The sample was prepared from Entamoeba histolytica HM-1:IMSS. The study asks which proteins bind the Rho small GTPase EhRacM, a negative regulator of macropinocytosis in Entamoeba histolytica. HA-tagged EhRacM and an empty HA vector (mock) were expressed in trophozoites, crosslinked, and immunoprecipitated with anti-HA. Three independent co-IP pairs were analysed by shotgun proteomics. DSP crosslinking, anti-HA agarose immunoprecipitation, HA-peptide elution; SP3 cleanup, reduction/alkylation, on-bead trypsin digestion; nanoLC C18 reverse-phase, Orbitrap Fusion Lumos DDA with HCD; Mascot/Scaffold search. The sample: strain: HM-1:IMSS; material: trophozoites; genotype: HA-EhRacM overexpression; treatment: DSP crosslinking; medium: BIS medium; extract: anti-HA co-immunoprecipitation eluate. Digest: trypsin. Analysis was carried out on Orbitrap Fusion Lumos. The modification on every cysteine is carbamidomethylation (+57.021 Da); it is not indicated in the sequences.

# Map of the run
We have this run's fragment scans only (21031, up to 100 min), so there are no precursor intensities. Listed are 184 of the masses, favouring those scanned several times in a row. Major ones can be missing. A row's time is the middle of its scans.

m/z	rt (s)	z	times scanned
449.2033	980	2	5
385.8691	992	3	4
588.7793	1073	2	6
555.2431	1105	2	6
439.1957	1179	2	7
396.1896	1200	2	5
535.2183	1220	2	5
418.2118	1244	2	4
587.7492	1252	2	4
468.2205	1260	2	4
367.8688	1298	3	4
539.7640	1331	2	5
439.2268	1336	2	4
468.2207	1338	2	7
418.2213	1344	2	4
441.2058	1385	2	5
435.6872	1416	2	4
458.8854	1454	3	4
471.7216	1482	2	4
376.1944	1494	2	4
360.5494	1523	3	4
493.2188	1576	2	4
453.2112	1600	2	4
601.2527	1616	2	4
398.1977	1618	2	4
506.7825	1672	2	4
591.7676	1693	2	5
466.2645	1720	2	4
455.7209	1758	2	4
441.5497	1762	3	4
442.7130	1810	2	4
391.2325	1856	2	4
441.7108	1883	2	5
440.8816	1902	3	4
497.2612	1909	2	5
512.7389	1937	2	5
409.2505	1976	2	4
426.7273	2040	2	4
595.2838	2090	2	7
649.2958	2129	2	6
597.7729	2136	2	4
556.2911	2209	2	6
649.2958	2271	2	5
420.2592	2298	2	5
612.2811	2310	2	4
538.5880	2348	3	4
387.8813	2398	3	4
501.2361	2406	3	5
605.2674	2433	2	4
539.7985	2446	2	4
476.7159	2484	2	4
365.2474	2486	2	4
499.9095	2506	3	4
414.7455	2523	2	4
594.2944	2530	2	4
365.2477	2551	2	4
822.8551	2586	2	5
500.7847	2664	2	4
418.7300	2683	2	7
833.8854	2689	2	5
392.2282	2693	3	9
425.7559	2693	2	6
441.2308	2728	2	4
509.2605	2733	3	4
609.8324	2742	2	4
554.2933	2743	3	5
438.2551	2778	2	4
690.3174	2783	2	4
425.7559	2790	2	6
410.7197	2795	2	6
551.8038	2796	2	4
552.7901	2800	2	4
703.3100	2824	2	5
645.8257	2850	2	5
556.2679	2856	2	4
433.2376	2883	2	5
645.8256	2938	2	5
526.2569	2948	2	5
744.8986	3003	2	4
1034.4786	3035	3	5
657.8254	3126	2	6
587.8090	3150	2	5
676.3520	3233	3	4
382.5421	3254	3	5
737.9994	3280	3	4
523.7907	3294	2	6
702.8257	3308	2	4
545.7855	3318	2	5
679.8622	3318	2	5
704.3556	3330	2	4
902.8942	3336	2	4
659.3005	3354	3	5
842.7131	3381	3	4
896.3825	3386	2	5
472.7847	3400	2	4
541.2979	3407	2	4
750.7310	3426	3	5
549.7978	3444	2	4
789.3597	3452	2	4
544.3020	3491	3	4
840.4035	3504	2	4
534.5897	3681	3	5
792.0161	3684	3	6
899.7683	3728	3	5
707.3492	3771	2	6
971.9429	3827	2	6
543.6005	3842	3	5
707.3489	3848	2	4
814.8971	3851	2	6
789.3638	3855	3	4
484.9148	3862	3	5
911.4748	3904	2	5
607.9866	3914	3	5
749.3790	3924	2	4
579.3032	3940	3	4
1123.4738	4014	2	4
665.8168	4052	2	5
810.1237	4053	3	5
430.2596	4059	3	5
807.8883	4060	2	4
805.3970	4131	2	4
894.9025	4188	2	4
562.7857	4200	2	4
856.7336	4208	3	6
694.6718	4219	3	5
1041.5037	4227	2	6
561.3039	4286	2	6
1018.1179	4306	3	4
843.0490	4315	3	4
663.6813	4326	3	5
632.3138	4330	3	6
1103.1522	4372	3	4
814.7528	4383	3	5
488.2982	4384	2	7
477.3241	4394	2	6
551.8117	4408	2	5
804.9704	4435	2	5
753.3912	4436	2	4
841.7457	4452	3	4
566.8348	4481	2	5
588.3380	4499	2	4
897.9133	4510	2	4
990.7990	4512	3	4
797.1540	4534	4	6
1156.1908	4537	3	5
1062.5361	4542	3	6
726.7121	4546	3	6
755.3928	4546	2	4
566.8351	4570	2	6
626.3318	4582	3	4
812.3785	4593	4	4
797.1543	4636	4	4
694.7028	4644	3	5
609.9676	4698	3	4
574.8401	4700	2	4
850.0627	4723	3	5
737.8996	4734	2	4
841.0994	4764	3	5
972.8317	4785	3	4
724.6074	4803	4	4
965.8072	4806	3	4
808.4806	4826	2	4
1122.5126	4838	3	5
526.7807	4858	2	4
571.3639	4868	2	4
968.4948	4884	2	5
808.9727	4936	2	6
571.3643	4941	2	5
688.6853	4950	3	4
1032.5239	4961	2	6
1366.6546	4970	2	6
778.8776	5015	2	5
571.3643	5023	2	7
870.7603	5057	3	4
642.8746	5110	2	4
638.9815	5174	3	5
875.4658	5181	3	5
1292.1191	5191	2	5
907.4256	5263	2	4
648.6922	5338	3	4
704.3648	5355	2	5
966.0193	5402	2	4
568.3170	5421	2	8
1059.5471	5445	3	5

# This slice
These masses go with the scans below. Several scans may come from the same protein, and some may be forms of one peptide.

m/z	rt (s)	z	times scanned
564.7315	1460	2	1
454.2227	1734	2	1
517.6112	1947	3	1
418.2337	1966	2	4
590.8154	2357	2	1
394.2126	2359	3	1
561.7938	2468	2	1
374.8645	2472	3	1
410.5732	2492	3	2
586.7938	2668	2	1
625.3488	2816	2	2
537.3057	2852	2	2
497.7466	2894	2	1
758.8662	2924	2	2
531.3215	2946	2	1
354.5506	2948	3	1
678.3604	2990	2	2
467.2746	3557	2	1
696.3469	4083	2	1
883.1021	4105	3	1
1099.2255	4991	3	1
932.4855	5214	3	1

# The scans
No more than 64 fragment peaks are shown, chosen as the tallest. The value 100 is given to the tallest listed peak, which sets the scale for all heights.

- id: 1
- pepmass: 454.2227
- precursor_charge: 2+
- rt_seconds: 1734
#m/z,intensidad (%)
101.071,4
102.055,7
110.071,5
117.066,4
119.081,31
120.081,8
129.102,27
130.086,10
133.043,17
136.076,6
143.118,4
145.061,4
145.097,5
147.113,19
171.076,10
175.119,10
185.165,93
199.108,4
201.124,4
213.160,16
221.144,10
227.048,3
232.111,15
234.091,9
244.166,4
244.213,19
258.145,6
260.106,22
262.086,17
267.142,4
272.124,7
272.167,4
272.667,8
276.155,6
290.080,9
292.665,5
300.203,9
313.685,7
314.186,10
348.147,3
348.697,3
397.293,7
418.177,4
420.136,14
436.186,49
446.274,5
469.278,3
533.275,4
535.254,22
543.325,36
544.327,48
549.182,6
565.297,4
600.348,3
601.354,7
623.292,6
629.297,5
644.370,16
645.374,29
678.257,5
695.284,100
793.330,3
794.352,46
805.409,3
Peaks accounted for:
147.11 → y1 +K
276.16 → y2 +E
436.19 → y3 +C
535.25 → y4 +V
695.28 → y5 +C
348.15 → y5++
794.35 → y6 +V
213.16 → b2 +IV
129.10 → y1-H2O
130.09 → y1-NH3
258.15 → y2-H2O
418.18 → y3-H2O
678.26 → y5-NH3
185.17 → a2
232.11 → internal VC-CO
260.11 → internal VC
262.09 → internal CE-CO
290.08 → internal CE
420.14 → internal CVC
549.18 → internal CVCE
102.06 → imm. E
133.04 → imm. C(cam)
Candidates, best first: {"IVCVCEK": "99%"}
Protein: NAD(FAD)-dependent dehydrogenase, putative (EHI_099700, C4M6H3)

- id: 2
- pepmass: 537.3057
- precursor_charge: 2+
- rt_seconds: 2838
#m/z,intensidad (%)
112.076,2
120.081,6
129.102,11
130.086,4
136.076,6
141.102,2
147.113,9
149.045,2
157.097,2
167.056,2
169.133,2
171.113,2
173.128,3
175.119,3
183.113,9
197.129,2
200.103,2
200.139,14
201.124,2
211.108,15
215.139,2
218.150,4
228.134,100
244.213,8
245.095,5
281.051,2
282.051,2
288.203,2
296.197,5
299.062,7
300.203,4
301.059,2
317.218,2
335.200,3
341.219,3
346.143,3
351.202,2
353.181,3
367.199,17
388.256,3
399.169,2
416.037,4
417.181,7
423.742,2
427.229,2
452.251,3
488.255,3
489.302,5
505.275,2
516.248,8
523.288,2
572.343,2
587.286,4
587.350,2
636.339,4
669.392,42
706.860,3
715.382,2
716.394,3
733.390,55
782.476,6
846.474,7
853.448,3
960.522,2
Peaks accounted for:
147.11 → y1 +K
218.15 → y2 +A
317.22 → y3 +V
388.26 → y4 +A
489.30 → y5 +T
636.34 → y6 +M[Oxidation]
733.39 → y7 +P
367.20 → y7++
846.47 → y8 +I
423.74 → y8++
960.52 → y9 +N
228.13 → b2 +LN
341.22 → b3 +I
129.10 → y1-H2O
130.09 → y1-NH3
201.12 → y2-NH3
572.34 → y6-CH4SO
669.39 → y7-CH4SO
715.38 → y7-H2O
335.20 → y7-CH4SO++
782.48 → y8-CH4SO
211.11 → b2-NH3
200.14 → a2
171.11 → internal AV
245.10 → internal PM[Oxidation]
346.14 → internal PM[Oxidation]T
417.18 → internal PM[Oxidation]TA
516.25 → internal PM[Oxidation]TAV
587.29 → internal PM[Oxidation]TAVA
Candidates, best first: {"LNIPM[Oxidation]TAVAK": "99%"}
Protein: NAD(FAD)-dependent dehydrogenase, putative (EHI_099700, C4M6H3)

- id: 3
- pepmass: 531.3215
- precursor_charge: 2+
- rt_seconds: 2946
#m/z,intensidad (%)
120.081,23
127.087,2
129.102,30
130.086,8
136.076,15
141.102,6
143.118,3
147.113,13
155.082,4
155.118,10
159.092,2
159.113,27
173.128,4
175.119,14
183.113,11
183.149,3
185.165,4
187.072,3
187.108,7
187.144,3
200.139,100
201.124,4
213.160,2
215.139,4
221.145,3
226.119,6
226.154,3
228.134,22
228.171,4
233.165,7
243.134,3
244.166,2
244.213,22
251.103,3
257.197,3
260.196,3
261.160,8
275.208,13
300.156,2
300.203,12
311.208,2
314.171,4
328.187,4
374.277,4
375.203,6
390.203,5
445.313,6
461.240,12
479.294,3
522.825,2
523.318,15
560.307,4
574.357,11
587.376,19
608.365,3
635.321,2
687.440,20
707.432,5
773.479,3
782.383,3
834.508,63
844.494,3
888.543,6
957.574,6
Peaks accounted for:
147.11 → y1 +K
275.21 → y2 +K
374.28 → y3 +V
445.31 → y4 +A
574.36 → y5 +E
687.44 → y6 +I
834.51 → y7 +F
228.13 → b2 +NI
375.20 → b3 +F
129.10 → y1-H2O
130.09 → y1-NH3
257.20 → y2-H2O
200.14 → a2
215.14 → internal IE-CO
228.17 → internal VK
233.17 → internal IF-CO
243.13 → internal IE
261.16 → internal IF
300.16 → internal EAV
314.17 → internal IEA
390.20 → internal FIE
461.24 → internal FIEA
120.08 → imm. F
Candidates, best first: {"NIFIEAVKK": "99%"}
Protein: NAD(FAD)-dependent dehydrogenase, putative (EHI_099700, C4M6H3)

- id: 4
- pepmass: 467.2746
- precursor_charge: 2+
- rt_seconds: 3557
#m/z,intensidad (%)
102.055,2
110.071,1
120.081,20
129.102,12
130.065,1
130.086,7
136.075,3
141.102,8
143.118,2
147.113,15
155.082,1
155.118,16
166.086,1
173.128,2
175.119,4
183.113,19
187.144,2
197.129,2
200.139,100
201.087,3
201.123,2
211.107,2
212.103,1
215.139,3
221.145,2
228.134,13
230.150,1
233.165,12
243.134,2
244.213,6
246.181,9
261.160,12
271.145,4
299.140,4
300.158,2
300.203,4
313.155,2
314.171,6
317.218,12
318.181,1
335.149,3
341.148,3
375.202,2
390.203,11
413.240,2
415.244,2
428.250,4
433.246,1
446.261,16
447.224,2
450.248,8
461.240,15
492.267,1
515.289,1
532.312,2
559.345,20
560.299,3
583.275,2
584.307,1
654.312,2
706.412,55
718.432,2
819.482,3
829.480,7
Compared with scan 3, this peptide measures about 128.09 Da lighter. The peaks in common include scan 3's b2, b3 and y1. Moved by the same mass: scan 3's y3 to 246.18 (y2 here), y4 to 317.22 (y3 here), y5 to 446.26 (y4 here), y6 to 559.35 (y5 here), y7 to 706.41 (y6 here).
Peaks accounted for:
147.11 → y1 +K
246.18 → y2 +V
317.22 → y3 +A
446.26 → y4 +E
559.35 → y5 +I
706.41 → y6 +F
228.13 → b2 +NI
375.20 → b3 +F
129.10 → y1-H2O
130.09 → y1-NH3
428.25 → y4-H2O
211.11 → b2-NH3
200.14 → a2
201.09 → internal EA
215.14 → internal IE-CO
233.17 → internal IF-CO
243.13 → internal IE
261.16 → internal IF
300.16 → internal EAV
314.17 → internal IEA
390.20 → internal FIE
413.24 → internal IEAV
461.24 → internal FIEA
102.06 → imm. E
120.08 → imm. F
Candidates, best first: {"NIFIEAVK": "99%"}
Protein: NAD(FAD)-dependent dehydrogenase, putative (EHI_099700, C4M6H3)

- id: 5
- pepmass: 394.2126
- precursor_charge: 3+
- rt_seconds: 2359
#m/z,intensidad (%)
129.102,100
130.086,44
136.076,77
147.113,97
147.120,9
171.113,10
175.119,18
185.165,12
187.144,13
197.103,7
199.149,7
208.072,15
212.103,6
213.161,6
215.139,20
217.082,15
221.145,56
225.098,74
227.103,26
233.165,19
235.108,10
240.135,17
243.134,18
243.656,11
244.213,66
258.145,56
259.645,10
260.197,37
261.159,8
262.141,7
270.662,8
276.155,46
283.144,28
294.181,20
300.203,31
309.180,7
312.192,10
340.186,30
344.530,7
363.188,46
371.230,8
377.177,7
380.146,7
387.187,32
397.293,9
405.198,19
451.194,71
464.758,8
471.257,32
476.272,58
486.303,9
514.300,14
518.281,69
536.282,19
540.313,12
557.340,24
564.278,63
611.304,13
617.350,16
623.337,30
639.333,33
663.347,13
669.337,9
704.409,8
Peaks accounted for:
147.11 → y1 +K
276.16 → y2 +E
405.20 → y3 +E
518.28 → y4 +L
259.65 → y4++
617.35 → y5 +V
309.18 → y5++
225.10 → b2 +SH
451.19 → b4 +PE
564.28 → b5 +I
663.35 → b6 +V
129.10 → y1-H2O
130.09 → y1-NH3
258.15 → y2-H2O
387.19 → y3-H2O
197.10 → a2
536.28 → a5
340.19 → internal PEI
Candidates, best first: {"SHPEIVLEEK": "99%"}
Protein: NAD(FAD)-dependent dehydrogenase, putative (EHI_099700, C4M6H3)

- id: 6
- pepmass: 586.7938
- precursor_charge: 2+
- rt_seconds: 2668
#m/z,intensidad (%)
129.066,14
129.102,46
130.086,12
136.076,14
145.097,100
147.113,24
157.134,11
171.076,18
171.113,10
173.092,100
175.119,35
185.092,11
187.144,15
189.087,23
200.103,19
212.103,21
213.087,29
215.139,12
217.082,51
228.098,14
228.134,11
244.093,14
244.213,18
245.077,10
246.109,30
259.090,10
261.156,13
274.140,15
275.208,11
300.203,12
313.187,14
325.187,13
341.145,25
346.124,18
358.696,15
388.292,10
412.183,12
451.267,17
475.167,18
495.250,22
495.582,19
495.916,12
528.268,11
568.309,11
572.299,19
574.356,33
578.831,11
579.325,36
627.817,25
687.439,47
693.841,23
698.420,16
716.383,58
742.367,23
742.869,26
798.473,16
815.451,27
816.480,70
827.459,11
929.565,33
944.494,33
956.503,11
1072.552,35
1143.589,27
Peaks accounted for:
147.11 → y1 +K
261.16 → y2 +N
698.42 → y6
827.46 → y7 +E
956.50 → y8 +E
217.08 → b2 +TD
346.12 → b3 +E
475.17 → b4 +E
129.10 → y1-H2O
130.09 → y1-NH3
568.31 → y5-NH3
189.09 → a2
Candidates, best first: {"TDEEIPNLNK": "90%"}
Protein: NAD(FAD)-dependent dehydrogenase, putative (EHI_099700, C4M6H3)
Likely also present: TATPDQAQEVHQYIR/3 at m/z 586.29, with b2 173.09, y1 175.12, b3 274.14, y3 451.27, y4 579.33, y5 716.38, y6 815.45, y7 944.49, y8 1072.55, y9 1143.59

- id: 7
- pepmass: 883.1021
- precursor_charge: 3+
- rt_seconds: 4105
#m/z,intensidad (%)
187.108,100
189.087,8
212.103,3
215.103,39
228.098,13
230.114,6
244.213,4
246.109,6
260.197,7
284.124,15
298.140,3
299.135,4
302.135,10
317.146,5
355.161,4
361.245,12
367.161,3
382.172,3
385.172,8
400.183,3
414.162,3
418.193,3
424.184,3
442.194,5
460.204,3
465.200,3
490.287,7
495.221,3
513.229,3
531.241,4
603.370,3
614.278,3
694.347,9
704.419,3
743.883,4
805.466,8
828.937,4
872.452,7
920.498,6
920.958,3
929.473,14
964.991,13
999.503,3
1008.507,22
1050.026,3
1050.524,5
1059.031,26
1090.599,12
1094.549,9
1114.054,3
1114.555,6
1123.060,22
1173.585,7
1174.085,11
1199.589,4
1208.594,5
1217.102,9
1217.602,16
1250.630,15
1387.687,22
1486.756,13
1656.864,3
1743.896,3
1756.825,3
Peaks accounted for:
260.20 → y2 +LK
361.25 → y3 +T
490.29 → y4 +E
603.37 → y5 +L
704.42 → y6 +T
805.47 → y7 +T
920.50 → y8 +D
1090.60 → y10 +GI
1250.63 → y11 +C
1387.69 → y12 +H
694.35 → y12++
1486.76 → y13 +V
743.88 → y13++
1656.86 → y15 +GI
828.94 → y15++
1743.90 → y16 +S
872.45 → y16++
929.47 → y17++ +N
964.99 → y18++ +A
1008.51 → y19++ +S
1059.03 → y20++ +T
1094.55 → y21++ +A
1123.06 → y22++ +G
1173.59 → y23++ +T
1217.10 → y24++ +S
215.10 → b2 +DV
302.14 → b3 +S
460.20 → b5 +TG
531.24 → b6 +A
920.96 → y17-NH3++
999.50 → y19-H2O++
1050.03 → y20-H2O++
1050.52 → y20-NH3++
1114.05 → y22-H2O++
1114.56 → y22-NH3++
1208.59 → y24-NH3++
284.12 → b3-H2O
385.17 → b4-H2O
442.19 → b5-H2O
513.23 → b6-H2O
614.28 → b7-H2O
187.11 → a2
189.09 → internal ST
212.10 → internal TGA-H2O
228.10 → internal STG-H2O
230.11 → internal TGA
246.11 → internal STG
317.15 → internal STGA
1174.09 → y23++ 13C
1217.60 → y24++ 13C
Candidates, best first: {"DVSTGATSANSGIVHCGIDTTLETLK": "99%"}
Protein: NAD(FAD)-dependent dehydrogenase, putative (EHI_099700, C4M6H3)

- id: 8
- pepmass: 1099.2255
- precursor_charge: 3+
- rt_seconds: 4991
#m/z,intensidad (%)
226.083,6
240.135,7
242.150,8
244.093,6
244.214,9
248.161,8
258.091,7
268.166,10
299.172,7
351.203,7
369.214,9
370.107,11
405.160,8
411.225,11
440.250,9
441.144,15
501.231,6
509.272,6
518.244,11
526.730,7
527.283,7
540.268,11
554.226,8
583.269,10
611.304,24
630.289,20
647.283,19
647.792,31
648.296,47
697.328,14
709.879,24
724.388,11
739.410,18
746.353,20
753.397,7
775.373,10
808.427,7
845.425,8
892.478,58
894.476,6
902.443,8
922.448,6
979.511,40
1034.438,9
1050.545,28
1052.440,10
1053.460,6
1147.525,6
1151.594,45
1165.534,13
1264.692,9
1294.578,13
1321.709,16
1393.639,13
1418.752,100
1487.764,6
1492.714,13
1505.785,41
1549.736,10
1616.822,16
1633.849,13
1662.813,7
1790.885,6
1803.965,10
Peaks accounted for:
248.16 → y2 +TK
411.23 → y3 +Y
540.27 → y4 +E
611.30 → y5 +A
724.39 → y6 +I
892.48 → y8 +PA
979.51 → y9 +S
1050.55 → y10 +A
1151.59 → y11 +T
1321.71 → y13 +GL
1418.75 → y14 +P
709.88 → y14++
1505.79 → y15 +S
753.40 → y15++
1633.85 → y16 +Q
1803.97 → y18 +GI
244.09 → b2 +EN
501.23 → b4 +EK
648.30 → b5 +F
526.73 → b8++ +PCF
1165.53 → b9 +I
583.27 → b9++
1294.58 → b10 +E
647.79 → b10++
1393.64 → b11 +V
697.33 → b11++
1492.71 → b12 +V
1549.74 → b13 +G
775.37 → b13++
1662.81 → b14 +I
1790.89 → b15 +Q
1487.76 → y15-H2O
1616.82 → y16-NH3
808.43 → y16-H2O++
226.08 → b2-H2O
630.29 → b5-H2O
1034.44 → b8-H2O
1147.53 → b9-H2O
242.15 → internal IQ
258.09 → internal PC
268.17 → internal PGL
299.17 → internal GIQ
369.21 → internal PGLT
405.16 → internal FPC
440.25 → internal PGLTA
518.24 → internal PCFI
527.28 → internal PGLTAS
647.28 → internal PCFIE
746.35 → internal PCFIEV
Candidates, best first: {"ENEKFPCFIEVVGIQSPGLTASPAIAEYTK": "99%"}
Protein: NAD(FAD)-dependent dehydrogenase, putative (EHI_099700, C4M6H3)

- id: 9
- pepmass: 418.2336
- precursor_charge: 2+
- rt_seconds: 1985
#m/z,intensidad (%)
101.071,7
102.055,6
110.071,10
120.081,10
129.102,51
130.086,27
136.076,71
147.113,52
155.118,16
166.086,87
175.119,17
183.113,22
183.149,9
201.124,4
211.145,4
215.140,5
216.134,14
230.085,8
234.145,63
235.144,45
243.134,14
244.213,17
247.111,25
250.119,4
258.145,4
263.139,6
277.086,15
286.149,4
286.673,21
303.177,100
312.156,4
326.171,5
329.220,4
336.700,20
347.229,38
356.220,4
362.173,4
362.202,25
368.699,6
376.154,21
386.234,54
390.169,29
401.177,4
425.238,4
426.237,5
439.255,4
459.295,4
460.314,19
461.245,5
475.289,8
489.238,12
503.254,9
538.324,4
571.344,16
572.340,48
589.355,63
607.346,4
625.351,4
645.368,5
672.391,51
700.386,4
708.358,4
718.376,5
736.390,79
Peaks accounted for:
147.11 → y1 +K
234.15 → y2 +S
347.23 → y3 +L
460.31 → y4 +I
589.36 → y5 +E
736.39 → y6 +M[Oxidation]
368.70 → y6++
247.11 → b2 +VM[Oxidation]
376.15 → b3 +E
489.24 → b4 +I
129.10 → y1-H2O
130.09 → y1-NH3
216.13 → y2-H2O
329.22 → y3-H2O
571.34 → y5-H2O
672.39 → y6-CH4SO
718.38 → y6-H2O
336.70 → y6-CH4SO++
183.11 → b2-CH4SO
312.16 → b3-CH4SO
425.24 → b4-CH4SO
538.32 → b5-CH4SO
625.35 → b6-CH4SO
461.25 → a4
386.23 → precursor-CH4SO++
356.22 → internal EIL
390.17 → internal M[Oxidation]EI
503.25 → internal M[Oxidation]EIL
102.06 → imm. E
Candidates, best first: {"VM[Oxidation]EILSK": "99%"}
Protein: NAD(FAD)-dependent dehydrogenase, putative (EHI_099700, C4M6H3)

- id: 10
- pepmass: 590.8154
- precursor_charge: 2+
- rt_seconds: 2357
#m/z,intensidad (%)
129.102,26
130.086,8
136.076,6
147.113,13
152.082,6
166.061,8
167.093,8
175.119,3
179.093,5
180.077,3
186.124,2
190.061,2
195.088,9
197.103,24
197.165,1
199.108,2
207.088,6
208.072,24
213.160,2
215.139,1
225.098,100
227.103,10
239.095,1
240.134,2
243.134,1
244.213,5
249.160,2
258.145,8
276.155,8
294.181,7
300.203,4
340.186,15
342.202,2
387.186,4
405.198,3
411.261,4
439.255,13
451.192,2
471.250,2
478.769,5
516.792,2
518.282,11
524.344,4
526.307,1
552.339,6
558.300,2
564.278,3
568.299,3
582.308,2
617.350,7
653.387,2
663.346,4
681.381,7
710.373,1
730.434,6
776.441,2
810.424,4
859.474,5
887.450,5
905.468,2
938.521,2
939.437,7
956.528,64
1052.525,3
Same neutral mass as scan 5, in a different charge state and at about the same time. Recurring here: scan 5's b4, b5, b6, y1, y2, y3, y4 and y5.
Peaks accounted for:
147.11 → y1 +K
276.16 → y2 +E
405.20 → y3 +E
518.28 → y4 +L
617.35 → y5 +V
730.43 → y6 +I
859.47 → y7 +E
956.53 → y8 +P
478.77 → y8++
225.10 → b2 +SH
451.19 → b4 +PE
564.28 → b5 +I
663.35 → b6 +V
905.47 → b8 +LE
129.10 → y1-H2O
130.09 → y1-NH3
258.15 → y2-H2O
387.19 → y3-H2O
938.52 → y8-H2O
207.09 → b2-H2O
197.10 → a2
199.11 → internal PE-CO
213.16 → internal IV
215.14 → internal EI-CO
227.10 → internal PE
243.13 → internal EI
340.19 → internal PEI
342.20 → internal EIV
439.26 → internal PEIV
552.34 → internal PEIVL
681.38 → internal PEIVLE
Candidates, best first: {"SHPEIVLEEK": "99%"}
Protein: NAD(FAD)-dependent dehydrogenase, putative (EHI_099700, C4M6H3)

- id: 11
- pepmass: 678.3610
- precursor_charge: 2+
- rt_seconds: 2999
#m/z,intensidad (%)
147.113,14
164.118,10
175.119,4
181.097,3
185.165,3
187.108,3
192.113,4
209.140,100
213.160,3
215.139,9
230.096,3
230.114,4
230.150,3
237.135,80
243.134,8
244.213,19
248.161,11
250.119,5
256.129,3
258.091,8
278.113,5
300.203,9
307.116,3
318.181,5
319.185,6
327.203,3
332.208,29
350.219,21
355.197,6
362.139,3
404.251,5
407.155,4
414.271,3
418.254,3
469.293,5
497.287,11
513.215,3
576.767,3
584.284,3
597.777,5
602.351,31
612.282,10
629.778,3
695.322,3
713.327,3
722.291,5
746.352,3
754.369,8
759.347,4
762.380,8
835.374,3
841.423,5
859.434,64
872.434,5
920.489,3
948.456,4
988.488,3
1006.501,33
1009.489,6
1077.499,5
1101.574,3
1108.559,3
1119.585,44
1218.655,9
Peaks accounted for:
147.11 → y1 +K
248.16 → y2 +T
404.25 → y4 +GV
602.35 → y6 +PT
762.38 → y7 +C
859.43 → y8 +P
1006.50 → y9 +F
1119.59 → y10 +I
1218.66 → y11 +V
237.14 → b2 +HV
350.22 → b3 +I
497.29 → b4 +F
754.37 → b6 +PC
1009.49 → b9 +PTG
1108.56 → b10 +V
230.15 → y2-H2O
841.42 → y8-H2O
988.49 → y9-H2O
1101.57 → y10-H2O
332.21 → b3-H2O
209.14 → a2
469.29 → a4
185.17 → internal VI-CO
213.16 → internal VI
230.10 → internal PC-CO
256.13 → internal PTG
258.09 → internal PC
355.20 → internal PTGV
513.22 → internal PCPTG
612.28 → internal PCPTGV
Candidates, best first: {"HVIFPCPTGVTK": "99%"}
Protein: NAD(FAD)-dependent dehydrogenase, putative (EHI_099700, C4M6H3)

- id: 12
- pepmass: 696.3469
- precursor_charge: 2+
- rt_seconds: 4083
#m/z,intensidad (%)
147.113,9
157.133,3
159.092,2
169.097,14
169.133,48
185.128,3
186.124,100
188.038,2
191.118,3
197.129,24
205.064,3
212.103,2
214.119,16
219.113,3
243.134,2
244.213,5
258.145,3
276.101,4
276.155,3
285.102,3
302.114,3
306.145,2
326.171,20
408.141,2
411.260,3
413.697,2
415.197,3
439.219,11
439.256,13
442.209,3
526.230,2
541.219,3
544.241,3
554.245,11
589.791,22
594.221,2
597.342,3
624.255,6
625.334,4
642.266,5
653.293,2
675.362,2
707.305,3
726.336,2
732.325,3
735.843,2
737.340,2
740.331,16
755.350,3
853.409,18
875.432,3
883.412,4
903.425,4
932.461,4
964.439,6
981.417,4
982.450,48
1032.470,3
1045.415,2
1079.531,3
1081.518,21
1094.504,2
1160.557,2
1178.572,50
Peaks accounted for:
147.11 → y1 +K
276.16 → y2 +E
439.22 → y3 +Y
554.25 → y4 +D
740.33 → y5 +W
853.41 → y6 +L
982.45 → y7 +E
1081.52 → y8 +V
1178.57 → y9 +P
589.79 → y9++
214.12 → b2 +NV
258.15 → y2-H2O
964.44 → y7-H2O
1160.56 → y9-H2O
186.12 → a2
169.13 → internal VP-CO
197.13 → internal VP
243.13 → internal EL
302.11 → internal WD
326.17 → internal PVE
408.14 → internal DYE
415.20 → internal LWD
439.26 → internal PVEL
544.24 → internal ELWD
594.22 → internal WDYE
625.33 → internal PVELW
159.09 → imm. W
Candidates, best first: {"NVPVELWDYEK": "99%"}
Protein: NAD(FAD)-dependent dehydrogenase, putative (EHI_099700, C4M6H3)

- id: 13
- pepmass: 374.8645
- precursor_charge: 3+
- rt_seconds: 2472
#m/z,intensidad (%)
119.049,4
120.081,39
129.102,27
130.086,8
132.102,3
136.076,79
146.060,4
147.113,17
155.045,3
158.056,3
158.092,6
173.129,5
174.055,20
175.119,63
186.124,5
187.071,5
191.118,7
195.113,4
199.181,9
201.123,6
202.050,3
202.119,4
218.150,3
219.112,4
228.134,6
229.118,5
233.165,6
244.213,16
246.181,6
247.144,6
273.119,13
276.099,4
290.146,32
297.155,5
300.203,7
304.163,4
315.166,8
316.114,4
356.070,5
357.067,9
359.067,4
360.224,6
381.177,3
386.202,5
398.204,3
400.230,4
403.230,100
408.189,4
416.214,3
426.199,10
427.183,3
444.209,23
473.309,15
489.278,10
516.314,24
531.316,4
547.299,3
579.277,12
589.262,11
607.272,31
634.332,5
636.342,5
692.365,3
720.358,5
Peaks accounted for:
175.12 → y1 +R
290.15 → y2 +D
403.23 → y3 +L
202.12 → y3++
516.31 → y4 +L
186.12 → b2 +KG
315.17 → b3 +E
444.21 → b4 +E
607.27 → b5 +Y
720.36 → b6 +L
158.09 → y1-NH3
273.12 → y2-NH3
386.20 → y3-NH3
297.16 → b3-H2O
426.20 → b4-H2O
427.18 → b4-NH3
589.26 → b5-H2O
416.21 → a4
579.28 → a5
692.37 → a6
187.07 → internal GE
201.12 → internal LD-CO
229.12 → internal LD
316.11 → internal GEE
136.08 → imm. Y
Candidates, best first: {"KGEEYLLDR": "99%"}
Protein: NAD(FAD)-dependent dehydrogenase, putative (EHI_099700, C4M6H3)

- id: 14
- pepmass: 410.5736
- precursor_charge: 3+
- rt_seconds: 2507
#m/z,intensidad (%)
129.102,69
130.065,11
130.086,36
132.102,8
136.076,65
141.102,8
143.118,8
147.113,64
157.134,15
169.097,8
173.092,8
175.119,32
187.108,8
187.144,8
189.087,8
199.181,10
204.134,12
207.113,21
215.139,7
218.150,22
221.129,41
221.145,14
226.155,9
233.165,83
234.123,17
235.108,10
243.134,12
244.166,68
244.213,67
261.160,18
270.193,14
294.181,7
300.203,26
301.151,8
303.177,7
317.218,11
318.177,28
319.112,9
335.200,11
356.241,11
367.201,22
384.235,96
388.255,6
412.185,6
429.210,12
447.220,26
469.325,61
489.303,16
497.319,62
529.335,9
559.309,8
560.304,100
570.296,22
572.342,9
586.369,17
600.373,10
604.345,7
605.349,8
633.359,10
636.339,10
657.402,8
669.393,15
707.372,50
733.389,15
Against scan 2, the neutral mass is about 156.10 Da heavier. The peaks in common include that scan's y1, y2, y3, y4, y5, y6, y7 and y7++. Moved by the same mass: that scan's b2 to 384.24 (b3 here), b3 to 497.32 (b4 here).
Peaks accounted for:
147.11 → y1 +K
218.15 → y2 +A
317.22 → y3 +V
388.26 → y4 +A
489.30 → y5 +T
636.34 → y6 +M[Oxidation]
733.39 → y7 +P
367.20 → y7++
270.19 → b2 +RL
384.24 → b3 +N
497.32 → b4 +I
129.10 → y1-H2O
130.09 → y1-NH3
572.34 → y6-CH4SO
669.39 → y7-CH4SO
335.20 → y7-CH4SO++
356.24 → a3
469.33 → a4
Candidates, best first: {"RLNIPM[Oxidation]TAVAK": "99%"}
Protein: NAD(FAD)-dependent dehydrogenase, putative (EHI_099700, C4M6H3)

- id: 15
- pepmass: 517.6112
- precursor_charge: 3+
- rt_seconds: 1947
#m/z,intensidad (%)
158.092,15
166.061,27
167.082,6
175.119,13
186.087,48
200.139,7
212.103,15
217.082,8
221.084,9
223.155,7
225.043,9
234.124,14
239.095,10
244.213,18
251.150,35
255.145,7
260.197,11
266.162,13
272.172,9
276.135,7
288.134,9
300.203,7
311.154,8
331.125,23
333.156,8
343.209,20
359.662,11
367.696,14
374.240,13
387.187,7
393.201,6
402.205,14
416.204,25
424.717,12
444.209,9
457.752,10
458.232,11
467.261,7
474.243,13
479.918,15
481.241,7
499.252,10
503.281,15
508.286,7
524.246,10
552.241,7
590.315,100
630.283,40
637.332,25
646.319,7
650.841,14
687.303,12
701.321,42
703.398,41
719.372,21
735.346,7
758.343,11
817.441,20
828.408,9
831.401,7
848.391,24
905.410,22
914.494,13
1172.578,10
Peaks accounted for:
260.20 → y2 +IK
374.24 → y3 +N
503.28 → y4 +E
590.32 → y5 +S
703.40 → y6 +L
817.44 → y7 +N
914.49 → y8 +P
457.75 → y8++
1172.58 → y10 +EE
650.84 → y11++ +K
719.37 → y12++ +H
479.92 → y12+++
251.15 → b2 +IH
508.29 → b4 +KE
637.33 → b5 +E
367.70 → b6++ +P
424.72 → b7++ +N
646.32 → b11++
831.40 → b7-NH3
416.20 → b7-NH3++
223.16 → a2
212.10 → internal PN
217.08 → internal SE
266.16 → internal HK
331.13 → internal SEN
387.19 → internal KEE
444.21 → internal NLSE
524.25 → internal HKEE
Candidates, best first: {"IHKEEPNLSENIK": "99%"}
Protein: NAD(FAD)-dependent dehydrogenase, putative (EHI_099700, C4M6H3)

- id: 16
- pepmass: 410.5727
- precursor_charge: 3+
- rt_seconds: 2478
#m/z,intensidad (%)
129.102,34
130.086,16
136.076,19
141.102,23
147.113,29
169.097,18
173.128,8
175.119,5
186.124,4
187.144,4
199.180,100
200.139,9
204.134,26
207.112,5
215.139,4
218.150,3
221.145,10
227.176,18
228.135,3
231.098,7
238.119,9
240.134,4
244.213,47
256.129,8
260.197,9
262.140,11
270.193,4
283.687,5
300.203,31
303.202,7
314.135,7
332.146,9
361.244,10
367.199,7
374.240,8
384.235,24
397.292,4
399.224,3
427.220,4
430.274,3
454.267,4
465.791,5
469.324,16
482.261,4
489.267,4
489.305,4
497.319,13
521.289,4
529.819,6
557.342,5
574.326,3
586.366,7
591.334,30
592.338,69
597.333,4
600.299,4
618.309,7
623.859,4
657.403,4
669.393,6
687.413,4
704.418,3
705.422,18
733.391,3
Same precursor as scan 14 and at about the same time. The peaks in common include that scan's b2, b3, b4, y1, y2, y5, y7 and y7++.
Peaks accounted for:
147.11 → y1 +K
218.15 → y2 +A
489.31 → y5 +TAV
733.39 → y7 +PM[Oxidation]
367.20 → y7++
270.19 → b2 +RL
384.24 → b3 +N
497.32 → b4 +I
129.10 → y1-H2O
130.09 → y1-NH3
200.14 → y2-H2O
669.39 → y7-CH4SO
469.32 → a4
Candidates, best first: {"RLNIPM[Oxidation]TAVAK": "90%"}
Protein: NAD(FAD)-dependent dehydrogenase, putative (EHI_099700, C4M6H3)

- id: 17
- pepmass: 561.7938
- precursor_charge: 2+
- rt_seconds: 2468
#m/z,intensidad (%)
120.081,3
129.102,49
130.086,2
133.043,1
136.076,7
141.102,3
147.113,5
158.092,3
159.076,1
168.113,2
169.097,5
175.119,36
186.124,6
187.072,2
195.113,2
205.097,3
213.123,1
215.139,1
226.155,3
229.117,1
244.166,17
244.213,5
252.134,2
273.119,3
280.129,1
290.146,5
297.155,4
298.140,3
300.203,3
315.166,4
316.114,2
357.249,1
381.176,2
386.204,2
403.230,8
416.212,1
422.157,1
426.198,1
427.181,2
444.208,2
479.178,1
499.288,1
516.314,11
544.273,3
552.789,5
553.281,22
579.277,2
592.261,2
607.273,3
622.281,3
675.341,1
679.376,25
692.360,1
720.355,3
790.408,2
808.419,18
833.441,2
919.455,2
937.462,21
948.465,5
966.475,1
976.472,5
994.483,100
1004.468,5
Same neutral mass as scan 13, in a different charge state and at about the same time. Recurring here: scan 13's b3, b4, b5, b6, y1, y2, y3 and y4.
Peaks accounted for:
175.12 → y1 +R
290.15 → y2 +D
403.23 → y3 +L
516.31 → y4 +L
679.38 → y5 +Y
808.42 → y6 +E
937.46 → y7 +E
994.48 → y8 +G
186.12 → b2 +KG
315.17 → b3 +E
444.21 → b4 +E
607.27 → b5 +Y
720.36 → b6 +L
833.44 → b7 +L
948.47 → b8 +D
158.09 → y1-NH3
273.12 → y2-NH3
386.20 → y3-NH3
499.29 → y4-NH3
790.41 → y6-H2O
919.46 → y7-H2O
976.47 → y8-H2O
168.11 → b2-H2O
169.10 → b2-NH3
297.16 → b3-H2O
298.14 → b3-NH3
426.20 → b4-H2O
427.18 → b4-NH3
416.21 → a4
579.28 → a5
692.36 → a6
552.79 → precursor-H2O++
553.28 → precursor-NH3++
159.08 → internal GE-CO
187.07 → internal GE
229.12 → internal LD
316.11 → internal GEE
422.16 → internal EEY
479.18 → internal GEEY
136.08 → imm. Y
Candidates, best first: {"KGEEYLLDR": "99%"}
Protein: NAD(FAD)-dependent dehydrogenase, putative (EHI_099700, C4M6H3)

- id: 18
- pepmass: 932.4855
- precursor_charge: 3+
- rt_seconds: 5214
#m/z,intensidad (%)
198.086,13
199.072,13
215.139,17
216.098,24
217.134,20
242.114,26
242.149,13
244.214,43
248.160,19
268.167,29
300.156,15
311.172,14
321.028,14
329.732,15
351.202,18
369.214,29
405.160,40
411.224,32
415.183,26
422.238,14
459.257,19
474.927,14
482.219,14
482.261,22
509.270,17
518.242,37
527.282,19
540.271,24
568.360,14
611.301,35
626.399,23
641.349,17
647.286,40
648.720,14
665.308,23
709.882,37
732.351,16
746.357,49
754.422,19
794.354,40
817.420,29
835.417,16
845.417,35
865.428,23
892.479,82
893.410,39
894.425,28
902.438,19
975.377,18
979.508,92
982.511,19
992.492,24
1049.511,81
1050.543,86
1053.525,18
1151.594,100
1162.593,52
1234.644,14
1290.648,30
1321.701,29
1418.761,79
Against scan 8, this peptide measures about 500.22 Da lighter. The peaks in common include scan 8's y5, y8, y9, y10, y11, y13, y14 and y14++. Shifted by that mass: that scan's b9 to 665.31 (b5 here), b10 to 794.35 (b6 here), b11 to 893.41 (b7 here), b12 to 992.49 (b8 here), b13 to 1049.51 (b9 here).
Peaks accounted for:
248.16 → y2 +TK
411.22 → y3 +Y
540.27 → y4 +E
611.30 → y5 +A
892.48 → y8 +PAI
979.51 → y9 +S
1050.54 → y10 +A
1151.59 → y11 +T
1321.70 → y13 +GL
1418.76 → y14 +P
709.88 → y14++
817.42 → y16++ +QS
405.16 → b3 +FPC
665.31 → b5 +FI
794.35 → b6 +E
893.41 → b7 +V
992.49 → b8 +V
1049.51 → b9 +G
1162.59 → b10 +I
1290.65 → b11 +Q
217.13 → a2
865.43 → a7
198.09 → internal QS-H2O
215.14 → internal LT
216.10 → internal QS
242.11 → internal SPG
242.15 → internal IQ
268.17 → internal PGL
369.21 → internal PGLT
482.26 → internal PAIAE
518.24 → internal PCFI
527.28 → internal PGLTAS
647.29 → internal PCFIE
746.36 → internal PCFIEV
Candidates, best first: {"FPCFIEVVGIQSPGLTASPAIAEYTK": "98%"}
Protein: NAD(FAD)-dependent dehydrogenase, putative (EHI_099700, C4M6H3)
Likely also present: DALDILLEYENIKPTN/2 at m/z 930.98, with b3 300.16, b4 415.18, y4 459.26, b6 641.35

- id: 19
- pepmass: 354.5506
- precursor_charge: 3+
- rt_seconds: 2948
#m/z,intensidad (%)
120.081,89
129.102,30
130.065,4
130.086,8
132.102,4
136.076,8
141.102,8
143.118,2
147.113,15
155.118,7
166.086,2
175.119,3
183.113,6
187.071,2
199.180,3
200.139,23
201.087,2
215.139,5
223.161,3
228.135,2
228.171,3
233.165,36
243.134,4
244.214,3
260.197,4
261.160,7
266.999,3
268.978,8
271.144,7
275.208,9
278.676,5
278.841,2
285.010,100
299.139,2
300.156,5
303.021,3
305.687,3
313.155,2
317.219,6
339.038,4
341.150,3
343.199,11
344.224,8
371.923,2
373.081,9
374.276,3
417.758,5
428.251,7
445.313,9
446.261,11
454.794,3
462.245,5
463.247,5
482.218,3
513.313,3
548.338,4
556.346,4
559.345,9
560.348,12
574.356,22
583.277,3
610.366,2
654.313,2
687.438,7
The same neutral mass as scan 3, at another charge and at about the same time. Recurring here: scan 3's b2, y1, y2, y3, y4, y5 and y6.
Peaks accounted for:
147.11 → y1 +K
275.21 → y2 +K
374.28 → y3 +V
445.31 → y4 +A
223.16 → y4++
574.36 → y5 +E
687.44 → y6 +I
344.22 → y6++
417.76 → y7++ +F
278.84 → y7+++
228.14 → b2 +NI
129.10 → y1-H2O
130.09 → y1-NH3
556.35 → y5-H2O
278.68 → y5-H2O++
200.14 → a2
300.16 → internal EAV
428.25 → internal EAVK
120.08 → imm. F
Candidates, best first: {"NIFIEAVKK": "99%"}
Protein: NAD(FAD)-dependent dehydrogenase, putative (EHI_099700, C4M6H3)

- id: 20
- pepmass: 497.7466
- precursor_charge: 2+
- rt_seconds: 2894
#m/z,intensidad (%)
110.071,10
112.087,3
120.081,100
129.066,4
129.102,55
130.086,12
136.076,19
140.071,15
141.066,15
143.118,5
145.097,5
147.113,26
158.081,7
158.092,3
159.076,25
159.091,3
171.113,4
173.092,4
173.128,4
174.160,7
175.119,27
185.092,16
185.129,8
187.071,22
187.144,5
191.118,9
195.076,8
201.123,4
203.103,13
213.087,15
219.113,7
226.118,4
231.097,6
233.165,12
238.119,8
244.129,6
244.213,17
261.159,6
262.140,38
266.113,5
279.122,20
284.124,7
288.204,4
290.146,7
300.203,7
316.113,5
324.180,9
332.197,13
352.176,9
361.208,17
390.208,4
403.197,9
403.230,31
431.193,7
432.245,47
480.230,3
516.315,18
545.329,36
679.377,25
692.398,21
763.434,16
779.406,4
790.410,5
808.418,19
Against scan 13, the neutral mass is about 128.09 Da lighter. Recurring here: that scan's y1, y2, y3 and y4. Moved by the same mass: scan 13's b3 to 187.07 (b2 here), b4 to 316.11 (b3 here).
Peaks accounted for:
175.12 → y1 +R
290.15 → y2 +D
403.23 → y3 +L
516.32 → y4 +L
679.38 → y5 +Y
808.42 → y6 +E
187.07 → b2 +GE
316.11 → b3 +E
158.09 → y1-NH3
790.41 → y6-H2O
159.08 → a2
112.09 → imm. R-NH3
136.08 → imm. Y
Candidates, best first: {"GEEYLLDR": "99%"}
Protein: NAD(FAD)-dependent dehydrogenase, putative (EHI_099700, C4M6H3)
Likely also present: ETAFIAVDK/2 at m/z 497.27, with y1 147.11, b2 231.10, y2 262.14, y3 361.21, y4 432.25, y5 545.33, y6 692.40, y7 763.43

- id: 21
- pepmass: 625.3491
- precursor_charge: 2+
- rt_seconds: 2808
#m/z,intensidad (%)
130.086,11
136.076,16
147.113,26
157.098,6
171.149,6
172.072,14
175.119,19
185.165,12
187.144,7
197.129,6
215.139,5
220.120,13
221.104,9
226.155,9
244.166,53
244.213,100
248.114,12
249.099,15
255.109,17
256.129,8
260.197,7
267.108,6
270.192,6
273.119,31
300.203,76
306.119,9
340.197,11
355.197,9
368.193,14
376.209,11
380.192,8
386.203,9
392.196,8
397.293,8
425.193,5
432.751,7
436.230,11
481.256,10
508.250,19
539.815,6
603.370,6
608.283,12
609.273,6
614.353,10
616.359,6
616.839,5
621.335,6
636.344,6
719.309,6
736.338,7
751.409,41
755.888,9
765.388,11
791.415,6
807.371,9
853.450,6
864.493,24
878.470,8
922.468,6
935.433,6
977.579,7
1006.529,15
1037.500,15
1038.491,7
Peaks accounted for:
147.11 → y1 +K
244.17 → y2 +P
614.35 → y5 +ELQ
751.41 → y6 +H
376.21 → y6++
864.49 → y7 +I
432.75 → y7++
977.58 → y8 +L
539.82 → y9++ +T
172.07 → b2 +GN
273.12 → b3 +T
386.20 → b4 +L
636.34 → b6 +IH
765.39 → b7 +E
878.47 → b8 +L
1006.53 → b9 +Q
130.09 → y1-NH3
226.16 → y2-H2O
355.20 → y3-NH3
255.11 → b3-H2O
368.19 → b4-H2O
616.84 → precursor-NH3++
380.19 → internal IHE
508.25 → internal HELQ
Candidates, best first: {"GNTLIHELQPK": "99%"}
Protein: NAD(FAD)-dependent dehydrogenase, putative (EHI_099700, C4M6H3)

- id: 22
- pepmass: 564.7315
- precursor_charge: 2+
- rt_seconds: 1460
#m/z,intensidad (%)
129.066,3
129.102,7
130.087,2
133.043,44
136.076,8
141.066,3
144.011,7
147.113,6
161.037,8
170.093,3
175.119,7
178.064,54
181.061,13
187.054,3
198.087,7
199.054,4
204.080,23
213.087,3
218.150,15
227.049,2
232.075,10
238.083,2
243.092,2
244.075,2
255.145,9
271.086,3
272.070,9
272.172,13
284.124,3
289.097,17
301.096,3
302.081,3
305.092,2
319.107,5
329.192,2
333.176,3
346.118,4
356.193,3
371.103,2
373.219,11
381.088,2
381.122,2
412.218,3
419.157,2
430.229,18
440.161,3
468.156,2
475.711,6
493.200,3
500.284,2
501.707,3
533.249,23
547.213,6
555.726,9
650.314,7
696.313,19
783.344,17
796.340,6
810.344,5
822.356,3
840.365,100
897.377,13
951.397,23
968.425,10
Peaks accounted for:
175.12 → y1 +R
272.17 → y2 +P
373.22 → y3 +T
533.25 → y4 +C
696.31 → y5 +Y
783.34 → y6 +S
840.37 → y7 +G
968.43 → y8 +Q
289.10 → b2 +CQ
346.12 → b3 +G
255.15 → y2-NH3
356.19 → y3-NH3
822.36 → y7-H2O
951.40 → y8-NH3
475.71 → y8-H2O++
271.09 → b2-H2O
272.07 → b2-NH3
133.04 → a1
555.73 → precursor-H2O++
468.16 → internal GSYC
136.08 → imm. Y
Candidates, best first: {"CQGSYCTPR": "99%"}
Protein: NAD(FAD)-dependent dehydrogenase, putative (EHI_099700, C4M6H3)
Likely also present: CASCGYPDAK/2 at m/z 564.73, with y1 147.11, y2 218.15, b2 232.08, b3 319.11, y3 333.18, y4 430.23, y6 650.31, y7 810.34, y8 897.38

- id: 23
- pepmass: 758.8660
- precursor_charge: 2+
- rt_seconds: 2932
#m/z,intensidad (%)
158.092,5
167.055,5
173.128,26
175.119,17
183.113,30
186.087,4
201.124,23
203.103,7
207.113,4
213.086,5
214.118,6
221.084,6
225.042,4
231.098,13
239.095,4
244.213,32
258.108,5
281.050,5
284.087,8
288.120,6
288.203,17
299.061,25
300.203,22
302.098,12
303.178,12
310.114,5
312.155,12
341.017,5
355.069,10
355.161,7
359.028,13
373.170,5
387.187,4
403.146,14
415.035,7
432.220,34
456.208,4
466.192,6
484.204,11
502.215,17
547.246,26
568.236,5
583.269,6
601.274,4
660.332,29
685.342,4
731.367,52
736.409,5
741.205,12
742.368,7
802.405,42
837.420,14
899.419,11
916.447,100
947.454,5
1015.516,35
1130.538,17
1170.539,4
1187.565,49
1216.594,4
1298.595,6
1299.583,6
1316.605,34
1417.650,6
Peaks accounted for:
175.12 → y1 +R
303.18 → y3 +GA
432.22 → y4 +E
547.25 → y5 +D
660.33 → y6 +I
731.37 → y7 +A
802.41 → y8 +A
916.45 → y9 +N
1015.52 → y10 +V
1130.54 → y11 +D
1187.57 → y12 +G
1316.61 → y13 +E
1417.65 → y14 +T
201.12 → b2 +VT
387.19 → b4 +EG
502.22 → b5 +D
158.09 → y1-NH3
899.42 → y9-NH3
1170.54 → y12-NH3
1298.60 → y13-H2O
1299.58 → y13-NH3
183.11 → b2-H2O
312.16 → b3-H2O
484.20 → b5-H2O
583.27 → b6-H2O
173.13 → a2
186.09 → internal NA
203.10 → internal TE-CO
213.09 → internal TE-H2O
214.12 → internal VN
231.10 → internal TE
258.11 → internal EGA
284.09 → internal EGD-H2O
288.12 → internal TEG
302.10 → internal EGD
403.15 → internal TEGD
Candidates, best first: {"VTEGDVNAAIDEGAR": "99%"}
Protein: NAD(FAD)-dependent dehydrogenase, putative (EHI_099700, C4M6H3)

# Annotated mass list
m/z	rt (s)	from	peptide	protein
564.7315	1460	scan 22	CQGSYCTPR	NAD(FAD)-dependent dehydrogenase, putative (C4M6H3)
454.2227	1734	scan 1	IVCVCEK	NAD(FAD)-dependent dehydrogenase, putative (C4M6H3)
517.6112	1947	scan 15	IHKEEPNLSENIK	NAD(FAD)-dependent dehydrogenase, putative (C4M6H3)
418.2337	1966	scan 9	VM[Oxidation]EILSK	NAD(FAD)-dependent dehydrogenase, putative (C4M6H3)
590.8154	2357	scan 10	SHPEIVLEEK	NAD(FAD)-dependent dehydrogenase, putative (C4M6H3)
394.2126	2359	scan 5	SHPEIVLEEK	NAD(FAD)-dependent dehydrogenase, putative (C4M6H3)
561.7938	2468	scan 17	KGEEYLLDR	NAD(FAD)-dependent dehydrogenase, putative (C4M6H3)
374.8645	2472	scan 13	KGEEYLLDR	NAD(FAD)-dependent dehydrogenase, putative (C4M6H3)
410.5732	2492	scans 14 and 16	RLNIPM[Oxidation]TAVAK	NAD(FAD)-dependent dehydrogenase, putative (C4M6H3)
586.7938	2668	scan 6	TDEEIPNLNK	NAD(FAD)-dependent dehydrogenase, putative (C4M6H3)
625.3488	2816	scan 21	GNTLIHELQPK	NAD(FAD)-dependent dehydrogenase, putative (C4M6H3)
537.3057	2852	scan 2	LNIPM[Oxidation]TAVAK	NAD(FAD)-dependent dehydrogenase, putative (C4M6H3)
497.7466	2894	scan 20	GEEYLLDR	NAD(FAD)-dependent dehydrogenase, putative (C4M6H3)
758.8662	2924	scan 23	VTEGDVNAAIDEGAR	NAD(FAD)-dependent dehydrogenase, putative (C4M6H3)
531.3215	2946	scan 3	NIFIEAVKK	NAD(FAD)-dependent dehydrogenase, putative (C4M6H3)
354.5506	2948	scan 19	NIFIEAVKK	NAD(FAD)-dependent dehydrogenase, putative (C4M6H3)
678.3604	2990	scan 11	HVIFPCPTGVTK	NAD(FAD)-dependent dehydrogenase, putative (C4M6H3)
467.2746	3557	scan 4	NIFIEAVK	NAD(FAD)-dependent dehydrogenase, putative (C4M6H3)
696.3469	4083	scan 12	NVPVELWDYEK	NAD(FAD)-dependent dehydrogenase, putative (C4M6H3)
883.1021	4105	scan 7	DVSTGATSANSGIVHCGIDTTLETLK	NAD(FAD)-dependent dehydrogenase, putative (C4M6H3)
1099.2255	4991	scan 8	ENEKFPCFIEVVGIQSPGLTASPAIAEYTK	NAD(FAD)-dependent dehydrogenase, putative (C4M6H3)
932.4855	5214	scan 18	FPCFIEVVGIQSPGLTASPAIAEYTK	NAD(FAD)-dependent dehydrogenase, putative (C4M6H3)

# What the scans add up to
- Scans 1, 2, 3, 4, 5, 6, 7, 8, 9, 10, 11, 12, 13, 14, 15, 16, 17, 18, 19, 20, 21, 22 and 23: 19 peptides of NAD(FAD)-dependent dehydrogenase, putative (EHI_099700, C4M6H3). These scans cover residues 38-63, 70-80, 96-105, 114-137, 225-233, 241-252, 326-374, 407-428 and 444-470 of its 1066 residues.